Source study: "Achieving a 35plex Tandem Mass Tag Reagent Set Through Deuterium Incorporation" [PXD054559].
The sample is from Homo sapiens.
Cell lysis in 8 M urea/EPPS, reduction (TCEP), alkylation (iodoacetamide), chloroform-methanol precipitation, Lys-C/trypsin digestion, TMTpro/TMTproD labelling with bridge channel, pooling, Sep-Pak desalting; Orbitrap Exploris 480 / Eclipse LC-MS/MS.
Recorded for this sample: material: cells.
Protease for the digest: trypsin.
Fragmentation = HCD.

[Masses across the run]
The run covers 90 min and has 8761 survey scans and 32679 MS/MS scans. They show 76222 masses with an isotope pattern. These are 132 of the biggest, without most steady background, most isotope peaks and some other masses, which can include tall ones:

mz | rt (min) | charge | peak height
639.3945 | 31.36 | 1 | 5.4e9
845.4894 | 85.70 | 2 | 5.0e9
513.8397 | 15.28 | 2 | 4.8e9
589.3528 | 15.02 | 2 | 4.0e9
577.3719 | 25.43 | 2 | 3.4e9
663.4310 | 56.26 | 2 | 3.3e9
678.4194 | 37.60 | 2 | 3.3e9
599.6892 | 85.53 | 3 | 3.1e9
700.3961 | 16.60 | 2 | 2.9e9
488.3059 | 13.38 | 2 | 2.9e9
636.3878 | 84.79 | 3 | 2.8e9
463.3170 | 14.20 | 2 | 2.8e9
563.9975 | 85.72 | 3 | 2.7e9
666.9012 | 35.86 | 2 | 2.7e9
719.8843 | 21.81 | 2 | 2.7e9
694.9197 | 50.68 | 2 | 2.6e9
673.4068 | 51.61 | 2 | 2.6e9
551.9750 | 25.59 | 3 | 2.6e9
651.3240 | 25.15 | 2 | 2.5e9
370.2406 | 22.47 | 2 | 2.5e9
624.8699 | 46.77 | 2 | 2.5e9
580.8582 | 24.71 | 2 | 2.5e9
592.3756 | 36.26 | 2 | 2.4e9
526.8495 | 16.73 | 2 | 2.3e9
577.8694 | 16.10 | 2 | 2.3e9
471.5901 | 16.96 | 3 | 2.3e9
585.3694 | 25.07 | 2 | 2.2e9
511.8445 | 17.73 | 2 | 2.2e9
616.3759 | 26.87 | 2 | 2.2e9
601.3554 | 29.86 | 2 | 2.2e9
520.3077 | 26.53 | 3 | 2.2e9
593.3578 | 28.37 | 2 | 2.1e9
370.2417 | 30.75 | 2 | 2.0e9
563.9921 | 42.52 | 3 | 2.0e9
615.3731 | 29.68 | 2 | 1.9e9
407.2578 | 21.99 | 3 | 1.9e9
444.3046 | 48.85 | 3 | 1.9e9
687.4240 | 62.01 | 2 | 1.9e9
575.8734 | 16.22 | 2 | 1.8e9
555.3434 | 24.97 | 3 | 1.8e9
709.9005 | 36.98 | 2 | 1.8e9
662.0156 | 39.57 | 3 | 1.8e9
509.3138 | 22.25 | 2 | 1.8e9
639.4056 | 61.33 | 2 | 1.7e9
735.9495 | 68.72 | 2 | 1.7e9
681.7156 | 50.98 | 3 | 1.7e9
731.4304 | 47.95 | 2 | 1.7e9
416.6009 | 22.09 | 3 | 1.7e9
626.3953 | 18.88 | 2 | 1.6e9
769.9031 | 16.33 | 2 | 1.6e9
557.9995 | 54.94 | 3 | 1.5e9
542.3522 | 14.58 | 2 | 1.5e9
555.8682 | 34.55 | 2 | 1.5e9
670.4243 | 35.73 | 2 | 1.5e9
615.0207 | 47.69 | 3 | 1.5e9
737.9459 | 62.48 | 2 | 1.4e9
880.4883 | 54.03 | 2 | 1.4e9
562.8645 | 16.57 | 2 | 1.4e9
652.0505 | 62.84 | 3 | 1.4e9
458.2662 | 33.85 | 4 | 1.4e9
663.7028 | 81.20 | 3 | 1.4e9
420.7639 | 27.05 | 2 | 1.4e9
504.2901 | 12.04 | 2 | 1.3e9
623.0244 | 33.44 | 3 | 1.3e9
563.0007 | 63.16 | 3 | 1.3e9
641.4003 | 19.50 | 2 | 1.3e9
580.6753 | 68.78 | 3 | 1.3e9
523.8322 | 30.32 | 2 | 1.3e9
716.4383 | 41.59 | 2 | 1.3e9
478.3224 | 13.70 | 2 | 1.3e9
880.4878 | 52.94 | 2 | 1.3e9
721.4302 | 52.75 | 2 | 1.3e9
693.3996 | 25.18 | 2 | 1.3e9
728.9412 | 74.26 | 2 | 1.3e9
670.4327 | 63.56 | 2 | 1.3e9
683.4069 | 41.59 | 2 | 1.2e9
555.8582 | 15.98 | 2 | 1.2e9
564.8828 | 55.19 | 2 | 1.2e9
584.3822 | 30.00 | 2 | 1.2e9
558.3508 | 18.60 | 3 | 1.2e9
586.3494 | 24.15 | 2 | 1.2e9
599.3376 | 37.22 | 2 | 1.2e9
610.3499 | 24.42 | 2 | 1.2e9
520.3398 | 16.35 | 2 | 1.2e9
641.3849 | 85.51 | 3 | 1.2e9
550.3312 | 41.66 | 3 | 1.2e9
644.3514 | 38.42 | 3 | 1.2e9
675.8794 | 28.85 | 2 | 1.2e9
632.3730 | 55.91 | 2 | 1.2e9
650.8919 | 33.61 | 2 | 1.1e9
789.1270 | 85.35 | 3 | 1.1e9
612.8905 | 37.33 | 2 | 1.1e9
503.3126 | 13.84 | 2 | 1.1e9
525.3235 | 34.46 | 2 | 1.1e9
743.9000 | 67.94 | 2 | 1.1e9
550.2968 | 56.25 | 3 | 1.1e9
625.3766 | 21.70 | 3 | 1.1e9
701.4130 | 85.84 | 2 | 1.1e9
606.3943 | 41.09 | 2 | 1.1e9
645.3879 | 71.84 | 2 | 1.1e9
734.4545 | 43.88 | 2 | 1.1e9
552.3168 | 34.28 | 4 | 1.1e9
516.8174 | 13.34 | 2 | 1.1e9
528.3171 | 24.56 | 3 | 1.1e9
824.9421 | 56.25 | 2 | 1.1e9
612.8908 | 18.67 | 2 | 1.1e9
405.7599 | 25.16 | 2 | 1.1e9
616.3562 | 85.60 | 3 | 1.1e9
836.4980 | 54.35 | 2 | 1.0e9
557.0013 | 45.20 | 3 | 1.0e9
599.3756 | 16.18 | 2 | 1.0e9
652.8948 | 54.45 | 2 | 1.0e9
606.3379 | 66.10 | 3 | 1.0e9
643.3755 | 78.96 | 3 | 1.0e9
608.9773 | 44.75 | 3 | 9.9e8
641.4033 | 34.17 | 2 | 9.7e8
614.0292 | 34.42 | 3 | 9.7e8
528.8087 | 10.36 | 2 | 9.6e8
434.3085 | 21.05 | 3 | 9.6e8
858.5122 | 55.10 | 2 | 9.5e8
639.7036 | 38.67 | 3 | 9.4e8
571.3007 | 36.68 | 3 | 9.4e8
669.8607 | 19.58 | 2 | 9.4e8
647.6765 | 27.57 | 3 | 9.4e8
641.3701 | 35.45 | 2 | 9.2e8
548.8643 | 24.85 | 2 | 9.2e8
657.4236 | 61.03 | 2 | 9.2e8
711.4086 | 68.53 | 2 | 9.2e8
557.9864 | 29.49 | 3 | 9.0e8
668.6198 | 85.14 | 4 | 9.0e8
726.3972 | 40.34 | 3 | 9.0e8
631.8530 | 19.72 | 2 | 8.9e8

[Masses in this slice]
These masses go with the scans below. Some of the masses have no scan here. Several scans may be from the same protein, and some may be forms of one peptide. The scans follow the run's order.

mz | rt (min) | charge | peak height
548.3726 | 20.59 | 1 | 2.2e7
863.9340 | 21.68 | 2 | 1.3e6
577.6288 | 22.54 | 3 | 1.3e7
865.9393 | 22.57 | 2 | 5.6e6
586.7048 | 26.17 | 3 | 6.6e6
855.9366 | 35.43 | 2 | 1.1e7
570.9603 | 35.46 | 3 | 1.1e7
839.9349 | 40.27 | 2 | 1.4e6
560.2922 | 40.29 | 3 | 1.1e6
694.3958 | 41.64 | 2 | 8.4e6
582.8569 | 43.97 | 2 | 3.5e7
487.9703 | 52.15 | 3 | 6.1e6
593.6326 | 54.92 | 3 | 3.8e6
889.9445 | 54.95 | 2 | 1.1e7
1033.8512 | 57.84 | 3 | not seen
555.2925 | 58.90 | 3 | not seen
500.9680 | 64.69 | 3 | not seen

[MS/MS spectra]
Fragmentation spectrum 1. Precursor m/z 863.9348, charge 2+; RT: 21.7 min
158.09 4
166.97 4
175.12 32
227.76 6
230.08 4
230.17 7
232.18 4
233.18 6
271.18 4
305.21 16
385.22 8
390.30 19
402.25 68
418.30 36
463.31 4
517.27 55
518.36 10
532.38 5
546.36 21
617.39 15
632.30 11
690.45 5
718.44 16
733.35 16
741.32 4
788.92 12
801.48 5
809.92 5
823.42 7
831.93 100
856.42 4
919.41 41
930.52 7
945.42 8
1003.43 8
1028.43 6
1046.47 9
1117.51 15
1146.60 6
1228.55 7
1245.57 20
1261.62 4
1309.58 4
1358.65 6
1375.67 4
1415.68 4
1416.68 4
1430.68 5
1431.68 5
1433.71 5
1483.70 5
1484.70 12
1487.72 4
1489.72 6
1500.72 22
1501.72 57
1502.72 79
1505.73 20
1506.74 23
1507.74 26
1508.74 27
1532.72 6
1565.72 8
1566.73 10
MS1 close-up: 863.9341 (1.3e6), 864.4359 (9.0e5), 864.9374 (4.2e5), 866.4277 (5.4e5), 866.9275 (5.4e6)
Putative peptide: (+304.21)-LQATM(+15.99)ETDDNIR - 99%
Explained peaks: 158.09 -> y(1)-NH3, 175.12 -> y(1), 271.18 -> y(2)-NH3, 305.21 -> tag ion, 385.22 -> y(3)-NH3, 390.30 -> a(1), 402.25 -> y(3), 418.30 -> b(1), 517.27 -> y(4), 518.36 -> a(2), 546.36 -> b(2), 617.39 -> b(3), 632.30 -> y(5), 690.45 -> a(4), 718.44 -> b(4), 733.35 -> y(6), 801.48 -> b(5)-CH4SO, 831.93 -> p-CH4SO²⁺, 930.52 -> b(6)-CH4SO, 945.42 -> y(8)-CH4SO, 1046.47 -> y(9)-CH4SO, 1117.51 -> y(10)-CH4SO, 1146.60 -> b(8)-CH4SO, 1245.57 -> y(11)-CH4SO, 1261.62 -> b(9)-CH4SO, 1309.58 -> y(11), 1375.67 -> b(10)-CH4SO

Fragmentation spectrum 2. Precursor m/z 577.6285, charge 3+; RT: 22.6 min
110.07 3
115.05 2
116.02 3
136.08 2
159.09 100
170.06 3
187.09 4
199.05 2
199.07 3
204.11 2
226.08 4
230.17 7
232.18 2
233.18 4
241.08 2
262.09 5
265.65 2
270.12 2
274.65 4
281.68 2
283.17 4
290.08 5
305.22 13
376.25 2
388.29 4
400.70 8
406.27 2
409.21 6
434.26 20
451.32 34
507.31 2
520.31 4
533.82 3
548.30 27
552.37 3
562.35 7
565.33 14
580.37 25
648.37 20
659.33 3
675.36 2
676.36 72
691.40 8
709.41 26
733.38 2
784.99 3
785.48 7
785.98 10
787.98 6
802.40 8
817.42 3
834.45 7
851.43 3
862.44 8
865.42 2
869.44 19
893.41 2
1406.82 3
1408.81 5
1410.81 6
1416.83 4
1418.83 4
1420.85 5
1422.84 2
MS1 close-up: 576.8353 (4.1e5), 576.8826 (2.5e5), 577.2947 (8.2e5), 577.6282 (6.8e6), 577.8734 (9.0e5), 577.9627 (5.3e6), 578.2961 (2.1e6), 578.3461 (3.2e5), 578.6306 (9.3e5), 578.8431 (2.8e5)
Putative peptide: (+304.21)-ENQWC(+57.02)EEK(+304.21) - 99%
Explained peaks: 159.09 -> imm(W), 262.09 -> internal C(+57.02)E-CO, 281.68 -> y(2)-H2O²⁺, 290.08 -> internal C(+57.02)E, 305.22 -> tag ion, 406.27 -> a(1), 434.26 -> b(1), 451.32 -> y(1), 520.31 -> a(2), 548.30 -> b(2), 562.35 -> y(2)-H2O, 580.37 -> y(2), 648.37 -> a(3), 659.33 -> b(3)-NH3, 676.36 -> b(3), 691.40 -> y(3)-H2O, 709.41 -> y(3), 834.45 -> a(4), 851.43 -> y(4)-H2O, 862.44 -> b(4), 869.44 -> y(4)

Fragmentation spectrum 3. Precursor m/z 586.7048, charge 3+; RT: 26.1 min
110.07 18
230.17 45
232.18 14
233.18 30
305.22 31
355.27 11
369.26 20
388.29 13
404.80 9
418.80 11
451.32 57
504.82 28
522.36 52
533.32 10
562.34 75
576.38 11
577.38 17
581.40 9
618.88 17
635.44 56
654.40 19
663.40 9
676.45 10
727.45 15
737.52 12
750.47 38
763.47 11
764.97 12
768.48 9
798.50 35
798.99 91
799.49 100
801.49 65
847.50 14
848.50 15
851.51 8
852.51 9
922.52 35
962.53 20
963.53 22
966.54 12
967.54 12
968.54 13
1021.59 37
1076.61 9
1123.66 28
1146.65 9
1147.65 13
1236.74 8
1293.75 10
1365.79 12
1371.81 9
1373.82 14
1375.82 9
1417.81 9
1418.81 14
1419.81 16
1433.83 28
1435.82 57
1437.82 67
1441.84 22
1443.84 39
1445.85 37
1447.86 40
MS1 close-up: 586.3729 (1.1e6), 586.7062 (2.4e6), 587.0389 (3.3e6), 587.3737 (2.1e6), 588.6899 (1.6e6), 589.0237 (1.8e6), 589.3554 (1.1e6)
Putative peptide: (+304.21)-K(+304.21)VGDDIAK(+304.21) - 99%
Explained peaks: 305.22 -> tag ion, 369.26 -> b(1)²⁺, 418.80 -> b(2)²⁺, 451.32 -> y(1), 504.82 -> b(4)²⁺, 522.36 -> y(2), 562.34 -> b(5)²⁺, 618.88 -> b(6)²⁺, 635.44 -> y(3), 654.40 -> b(7)²⁺, 737.52 -> b(1), 750.47 -> y(4), 922.52 -> y(6), 1021.59 -> y(7), 1123.66 -> b(5), 1236.74 -> b(6)

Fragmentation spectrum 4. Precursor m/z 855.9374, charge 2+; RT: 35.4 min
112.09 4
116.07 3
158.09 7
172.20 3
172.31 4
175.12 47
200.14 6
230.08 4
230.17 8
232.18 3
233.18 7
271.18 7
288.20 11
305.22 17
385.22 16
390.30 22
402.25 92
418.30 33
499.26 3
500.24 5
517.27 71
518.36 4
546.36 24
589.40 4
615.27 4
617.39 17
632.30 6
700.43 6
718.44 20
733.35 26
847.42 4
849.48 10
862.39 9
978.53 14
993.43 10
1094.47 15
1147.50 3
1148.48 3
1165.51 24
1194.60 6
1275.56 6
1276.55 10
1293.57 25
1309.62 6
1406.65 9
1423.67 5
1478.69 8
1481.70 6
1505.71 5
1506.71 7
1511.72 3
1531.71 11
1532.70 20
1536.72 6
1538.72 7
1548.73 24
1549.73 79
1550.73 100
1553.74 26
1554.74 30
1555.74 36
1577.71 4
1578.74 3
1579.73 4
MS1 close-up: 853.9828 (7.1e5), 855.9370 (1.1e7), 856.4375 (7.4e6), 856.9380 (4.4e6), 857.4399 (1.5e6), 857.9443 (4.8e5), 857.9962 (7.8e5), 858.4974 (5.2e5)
Compared with scan 1, the neutral mass is about 15.99 Da lighter. The peaks in common include that scan's b(2), b(3), b(4), y(1), y(3), y(4), y(5) and y(6). Moved by the same mass: scan 1's y(11) to 1293.57.
Putative peptide: (+304.21)-LQATMETDDNIR - 99%
Explained peaks: 112.09 -> imm(R-NH3), 158.09 -> y(1)-NH3, 175.12 -> y(1), 230.08 -> internal DN, 271.18 -> y(2)-NH3, 288.20 -> y(2), 305.22 -> tag ion, 385.22 -> y(3)-NH3, 390.30 -> a(1), 402.25 -> y(3), 418.30 -> b(1), 499.26 -> y(4)-H2O, 500.24 -> y(4)-NH3, 517.27 -> y(4), 518.36 -> a(2), 546.36 -> b(2), 589.40 -> a(3), 615.27 -> y(5)-NH3, 617.39 -> b(3), 632.30 -> y(5), 700.43 -> b(4)-H2O, 718.44 -> b(4), 733.35 -> y(6), 847.42 -> p-NH3²⁺, 849.48 -> b(5), 862.39 -> y(7), 978.53 -> b(6), 993.43 -> y(8), 1094.47 -> y(9), 1147.50 -> y(10)-H2O, 1148.48 -> y(10)-NH3, 1165.51 -> y(10), 1194.60 -> b(8), 1275.56 -> y(11)-H2O, 1276.55 -> y(11)-NH3, 1293.57 -> y(11), 1309.62 -> b(9), 1406.65 -> b(10)-NH3, 1423.67 -> b(10)

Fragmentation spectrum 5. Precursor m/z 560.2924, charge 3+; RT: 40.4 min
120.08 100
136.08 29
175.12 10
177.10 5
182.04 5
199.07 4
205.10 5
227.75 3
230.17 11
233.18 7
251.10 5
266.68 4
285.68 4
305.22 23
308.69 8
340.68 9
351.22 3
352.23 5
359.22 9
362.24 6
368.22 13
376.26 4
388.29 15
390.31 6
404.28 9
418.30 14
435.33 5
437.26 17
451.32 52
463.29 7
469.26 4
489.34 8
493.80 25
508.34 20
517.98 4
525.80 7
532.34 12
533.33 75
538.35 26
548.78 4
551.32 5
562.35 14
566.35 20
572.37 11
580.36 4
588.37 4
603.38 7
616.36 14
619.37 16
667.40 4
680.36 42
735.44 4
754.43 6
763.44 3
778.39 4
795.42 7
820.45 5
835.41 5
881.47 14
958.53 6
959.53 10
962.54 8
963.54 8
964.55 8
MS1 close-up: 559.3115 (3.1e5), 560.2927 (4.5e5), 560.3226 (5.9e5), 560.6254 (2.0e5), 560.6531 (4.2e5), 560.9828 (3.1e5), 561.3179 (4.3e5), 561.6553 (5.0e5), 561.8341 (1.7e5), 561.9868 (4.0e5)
Putative peptide: (+304.21)-LDM(+15.99)FGNDDK(+304.21) - 99%
Explained peaks: 120.08 -> imm(F), 177.10 -> internal FG-CO, 205.10 -> internal FG, 305.22 -> tag ion, 390.31 -> a(1), 418.30 -> b(1), 451.32 -> y(1), 533.33 -> b(2), 566.35 -> y(2), 616.36 -> b(3)-CH4SO, 680.36 -> b(3), 763.44 -> b(4)-CH4SO, 778.39 -> y(4)-NH3, 795.42 -> y(4), 820.45 -> b(5)-CH4SO, 835.41 -> y(5)-NH3

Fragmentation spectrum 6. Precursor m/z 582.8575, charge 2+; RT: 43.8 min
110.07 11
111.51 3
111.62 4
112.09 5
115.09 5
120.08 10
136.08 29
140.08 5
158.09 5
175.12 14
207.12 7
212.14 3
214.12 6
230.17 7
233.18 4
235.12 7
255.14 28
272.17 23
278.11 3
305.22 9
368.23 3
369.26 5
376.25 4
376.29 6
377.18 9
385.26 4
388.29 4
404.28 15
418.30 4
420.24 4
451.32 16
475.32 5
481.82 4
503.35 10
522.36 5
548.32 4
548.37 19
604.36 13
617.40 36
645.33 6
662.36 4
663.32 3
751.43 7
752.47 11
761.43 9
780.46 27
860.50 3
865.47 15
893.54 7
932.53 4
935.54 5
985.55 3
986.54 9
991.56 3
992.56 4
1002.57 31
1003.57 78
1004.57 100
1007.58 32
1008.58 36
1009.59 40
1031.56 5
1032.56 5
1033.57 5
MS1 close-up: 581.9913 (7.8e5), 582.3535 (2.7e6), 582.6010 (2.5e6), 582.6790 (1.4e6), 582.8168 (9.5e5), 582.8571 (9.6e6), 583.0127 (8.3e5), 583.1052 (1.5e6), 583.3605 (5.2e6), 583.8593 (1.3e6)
Putative peptide: (+304.21)-VVNYLPR - 99%
Explained peaks: 112.09 -> imm(R-NH3), 136.08 -> imm(Y), 158.09 -> y(1)-NH3, 175.12 -> y(1), 255.14 -> y(2)-NH3, 272.17 -> y(2), 305.22 -> tag ion, 368.23 -> y(3)-NH3, 376.29 -> a(1), 377.18 -> internal VNY, 385.26 -> y(3), 404.28 -> b(1), 503.35 -> b(2), 548.32 -> y(4), 617.40 -> b(3), 645.33 -> y(5)-NH3, 662.36 -> y(5), 752.47 -> a(4), 761.43 -> y(6), 780.46 -> b(4), 893.54 -> b(5)

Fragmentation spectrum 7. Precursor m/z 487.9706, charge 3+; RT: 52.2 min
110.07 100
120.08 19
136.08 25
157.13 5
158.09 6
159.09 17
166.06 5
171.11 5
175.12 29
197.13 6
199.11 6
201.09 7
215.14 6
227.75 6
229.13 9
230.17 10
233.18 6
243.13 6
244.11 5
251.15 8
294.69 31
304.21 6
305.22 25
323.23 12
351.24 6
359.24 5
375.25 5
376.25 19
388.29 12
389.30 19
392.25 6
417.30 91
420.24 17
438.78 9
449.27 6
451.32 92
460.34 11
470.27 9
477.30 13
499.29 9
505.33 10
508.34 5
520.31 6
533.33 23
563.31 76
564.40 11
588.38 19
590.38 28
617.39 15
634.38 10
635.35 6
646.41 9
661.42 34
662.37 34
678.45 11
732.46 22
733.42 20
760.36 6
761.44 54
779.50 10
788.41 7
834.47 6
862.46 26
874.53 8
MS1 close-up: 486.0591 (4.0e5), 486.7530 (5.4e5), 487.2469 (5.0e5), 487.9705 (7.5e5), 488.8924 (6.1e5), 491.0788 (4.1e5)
Putative peptide: (+304.21)-DLLDLHK(+304.21) - 99%
Explained peaks: 110.07 -> imm(H), 294.69 -> y(2)²⁺, 305.22 -> tag ion, 351.24 -> y(3)²⁺, 392.25 -> a(1), 420.24 -> b(1), 451.32 -> y(1), 505.33 -> a(2), 533.33 -> b(2), 588.38 -> y(2), 646.41 -> b(3), 761.44 -> b(4), 874.53 -> b(5)

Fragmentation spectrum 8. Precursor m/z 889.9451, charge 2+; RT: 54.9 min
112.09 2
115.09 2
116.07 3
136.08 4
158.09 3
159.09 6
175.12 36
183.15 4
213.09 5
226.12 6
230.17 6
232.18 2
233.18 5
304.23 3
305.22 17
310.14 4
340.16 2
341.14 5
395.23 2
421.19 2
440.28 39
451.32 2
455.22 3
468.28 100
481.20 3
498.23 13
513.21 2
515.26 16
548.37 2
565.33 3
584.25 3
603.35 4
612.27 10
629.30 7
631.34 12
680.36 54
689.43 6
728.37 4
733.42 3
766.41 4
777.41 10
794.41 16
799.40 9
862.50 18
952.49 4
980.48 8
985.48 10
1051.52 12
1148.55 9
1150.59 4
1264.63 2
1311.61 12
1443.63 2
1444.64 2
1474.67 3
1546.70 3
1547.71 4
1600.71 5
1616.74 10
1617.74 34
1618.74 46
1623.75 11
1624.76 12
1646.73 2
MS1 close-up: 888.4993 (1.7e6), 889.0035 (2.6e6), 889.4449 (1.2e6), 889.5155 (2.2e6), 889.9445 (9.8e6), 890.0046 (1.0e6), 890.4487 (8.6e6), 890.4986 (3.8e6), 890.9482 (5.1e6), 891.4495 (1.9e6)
Putative peptide: (+304.21)-YYYWAVNPQDR - 99%
Explained peaks: 112.09 -> imm(R-NH3), 136.08 -> imm(Y), 158.09 -> y(1)-NH3, 159.09 -> imm(W), 175.12 -> y(1), 226.12 -> internal PQ, 305.22 -> tag ion, 340.16 -> internal NPQ, 341.14 -> internal PQD, 421.19 -> internal YWA, 440.28 -> a(1), 468.28 -> b(1), 498.23 -> y(4)-NH3, 513.21 -> internal YYW, 515.26 -> y(4), 584.25 -> internal YYWA, 603.35 -> a(2), 612.27 -> y(5)-NH3, 629.30 -> y(5), 631.34 -> b(2), 728.37 -> y(6), 766.41 -> a(3), 794.41 -> b(3), 799.40 -> y(7), 952.49 -> a(4), 980.48 -> b(4), 985.48 -> y(8), 1051.52 -> b(5), 1148.55 -> y(9), 1150.59 -> b(6), 1264.63 -> b(7), 1311.61 -> y(10)

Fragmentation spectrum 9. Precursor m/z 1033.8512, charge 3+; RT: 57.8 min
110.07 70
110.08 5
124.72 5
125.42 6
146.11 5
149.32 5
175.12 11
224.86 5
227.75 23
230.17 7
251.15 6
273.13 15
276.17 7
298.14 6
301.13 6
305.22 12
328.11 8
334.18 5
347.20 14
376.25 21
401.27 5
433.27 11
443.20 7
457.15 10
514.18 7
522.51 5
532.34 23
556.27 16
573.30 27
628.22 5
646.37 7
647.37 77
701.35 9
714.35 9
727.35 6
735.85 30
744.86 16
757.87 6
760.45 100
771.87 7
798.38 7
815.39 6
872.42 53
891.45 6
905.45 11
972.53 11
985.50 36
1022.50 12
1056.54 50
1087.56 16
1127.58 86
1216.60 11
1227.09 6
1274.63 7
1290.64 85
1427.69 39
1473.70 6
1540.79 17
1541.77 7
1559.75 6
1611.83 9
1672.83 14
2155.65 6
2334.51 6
Putative peptide: (+304.21)-AGVDLPDDEGNTALHYAALGNQPEATR - 99%
Explained peaks: 110.07 -> imm(H), 175.12 -> y(1), 251.15 -> internal LH, 273.13 -> internal HY-CO, 276.17 -> y(2), 298.14 -> internal PEA, 301.13 -> internal HY, 305.22 -> tag ion, 328.11 -> internal PDD, 347.20 -> y(3), 376.25 -> b(1), 433.27 -> b(2), 443.20 -> internal HYAA, 457.15 -> internal PDDE, 514.18 -> internal PDDEG, 532.34 -> b(3), 556.27 -> y(5)-NH3, 573.30 -> y(5), 647.37 -> b(4), 701.35 -> y(6), 714.35 -> y(13)²⁺, 760.45 -> b(5), 798.38 -> y(7)-NH3, 815.39 -> y(7), 872.42 -> y(8), 905.45 -> b(15)²⁺, 972.53 -> b(7), 985.50 -> y(9), 1022.50 -> b(17)²⁺, 1056.54 -> y(10), 1087.56 -> b(8), 1127.58 -> y(11), 1216.60 -> b(9), 1227.09 -> y(23)²⁺, 1290.64 -> y(12), 1427.69 -> y(13), 1540.79 -> y(14), 1559.75 -> b(13), 1611.83 -> y(15), 1672.83 -> b(14)

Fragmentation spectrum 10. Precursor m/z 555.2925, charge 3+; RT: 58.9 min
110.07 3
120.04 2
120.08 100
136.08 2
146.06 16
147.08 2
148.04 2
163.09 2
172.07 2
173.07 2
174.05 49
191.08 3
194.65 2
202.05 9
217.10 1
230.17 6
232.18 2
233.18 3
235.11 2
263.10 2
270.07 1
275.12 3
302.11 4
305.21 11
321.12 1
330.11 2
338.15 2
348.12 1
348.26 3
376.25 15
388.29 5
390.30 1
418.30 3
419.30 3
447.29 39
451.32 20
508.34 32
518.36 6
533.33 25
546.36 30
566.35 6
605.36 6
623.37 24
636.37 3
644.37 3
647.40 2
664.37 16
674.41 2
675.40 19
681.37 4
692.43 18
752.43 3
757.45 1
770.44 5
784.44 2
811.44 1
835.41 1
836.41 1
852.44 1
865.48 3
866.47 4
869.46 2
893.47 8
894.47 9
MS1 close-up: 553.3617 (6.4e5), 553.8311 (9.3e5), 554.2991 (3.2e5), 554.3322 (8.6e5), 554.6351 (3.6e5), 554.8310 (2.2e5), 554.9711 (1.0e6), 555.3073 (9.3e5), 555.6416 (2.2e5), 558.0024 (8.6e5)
Putative peptide: (+304.21)-LDMFGNDDK(+304.21) picked at isotope +1 - 99%
Explained peaks: 120.08 -> imm(F), 305.21 -> tag ion, 390.30 -> a(1), 418.30 -> b(1), 451.32 -> y(1), 533.33 -> b(2), 566.35 -> y(2), 636.37 -> a(3), 664.37 -> b(3), 681.37 -> y(3), 811.44 -> b(4), 835.41 -> y(5)-NH3, 836.41 -> y(5)-NH3+i, 852.44 -> y(5)

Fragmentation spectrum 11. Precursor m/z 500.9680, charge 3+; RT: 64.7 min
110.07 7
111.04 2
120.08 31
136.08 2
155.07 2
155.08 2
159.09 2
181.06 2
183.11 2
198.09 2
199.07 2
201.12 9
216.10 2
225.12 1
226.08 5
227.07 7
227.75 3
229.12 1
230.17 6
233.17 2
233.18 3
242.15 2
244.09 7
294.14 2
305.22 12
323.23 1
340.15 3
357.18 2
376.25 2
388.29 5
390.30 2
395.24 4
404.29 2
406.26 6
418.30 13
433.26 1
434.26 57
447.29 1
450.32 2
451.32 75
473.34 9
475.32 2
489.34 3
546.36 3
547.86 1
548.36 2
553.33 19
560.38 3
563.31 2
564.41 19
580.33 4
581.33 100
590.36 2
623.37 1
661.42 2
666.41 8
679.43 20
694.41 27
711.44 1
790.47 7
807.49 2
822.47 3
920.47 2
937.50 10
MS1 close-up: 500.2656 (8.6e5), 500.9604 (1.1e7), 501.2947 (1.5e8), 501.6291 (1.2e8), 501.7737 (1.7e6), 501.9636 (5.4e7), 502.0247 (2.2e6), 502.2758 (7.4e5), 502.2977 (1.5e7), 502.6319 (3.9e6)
Putative peptide: (+304.21)-EFLQDLK(+304.21) - 99%
Explained peaks: 120.08 -> imm(F), 201.12 -> internal DL-CO, 216.10 -> internal QD-CO, 229.12 -> internal DL, 242.15 -> internal LQ, 244.09 -> internal QD, 305.22 -> tag ion, 357.18 -> internal LQD, 395.24 -> y(4)-H2O²⁺, 406.26 -> a(1), 434.26 -> b(1), 451.32 -> y(1), 553.33 -> a(2), 563.31 -> b(2)-H2O, 564.41 -> y(2), 581.33 -> b(2), 661.42 -> y(3)-H2O, 666.41 -> a(3), 679.43 -> y(3), 694.41 -> b(3), 790.47 -> y(4)-NH3, 807.49 -> y(4), 822.47 -> b(4), 920.47 -> b(5)-NH3, 937.50 -> b(5)

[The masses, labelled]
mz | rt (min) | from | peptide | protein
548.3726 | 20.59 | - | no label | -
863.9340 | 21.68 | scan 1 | (+304.21)-LQATM(+15.99)ETDDNIR | LRBA
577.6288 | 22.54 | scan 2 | (+304.21)-ENQWC(+57.02)EEK(+304.21) | SKP1
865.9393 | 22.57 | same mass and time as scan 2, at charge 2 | (+304.21)-ENQWC(+57.02)EEK(+304.21) | SKP1
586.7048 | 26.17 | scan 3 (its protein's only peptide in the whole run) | (+304.21)-K(+304.21)VGDDIAK(+304.21) | RPL12 (rests on one peptide)
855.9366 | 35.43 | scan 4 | (+304.21)-LQATMETDDNIR | LRBA
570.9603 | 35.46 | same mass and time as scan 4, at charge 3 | (+304.21)-LQATMETDDNIR | LRBA
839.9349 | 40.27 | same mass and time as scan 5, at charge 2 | (+304.21)-LDM(+15.99)FGNDDK(+304.21) | LRBA
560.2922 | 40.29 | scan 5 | (+304.21)-LDM(+15.99)FGNDDK(+304.21) | LRBA
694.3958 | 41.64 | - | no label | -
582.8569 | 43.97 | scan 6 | (+304.21)-VVNYLPR | LRBA
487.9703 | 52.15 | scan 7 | (+304.21)-DLLDLHK(+304.21) | FIBP
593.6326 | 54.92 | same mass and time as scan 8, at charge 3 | (+304.21)-YYYWAVNPQDR | LRBA
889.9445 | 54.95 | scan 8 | (+304.21)-YYYWAVNPQDR | LRBA
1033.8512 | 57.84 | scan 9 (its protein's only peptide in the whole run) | (+304.21)-AGVDLPDDEGNTALHYAALGNQPEATR | MIB2 (rests on one peptide)
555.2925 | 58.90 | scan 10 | (+304.21)-LDMFGNDDK(+304.21) picked at isotope +1 | LRBA
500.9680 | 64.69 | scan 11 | (+304.21)-EFLQDLK(+304.21) | FIBP

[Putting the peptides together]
- Scans 1, 4, 5, 6, 8 and 10: 4 peptides of Lipopolysaccharide-responsive and beige-like anchor protein (LRBA, P50851). These scans cover residues 623-633, 1145-1153, 2176-2182 and 2772-2783 of its 2863 residues.
- Scans 7 and 11: 2 peptides of Acidic fibroblast growth factor intracellular-binding protein (FIBP, O43427). These scans cover residues 236-242 and 252-258 of its 364 residues.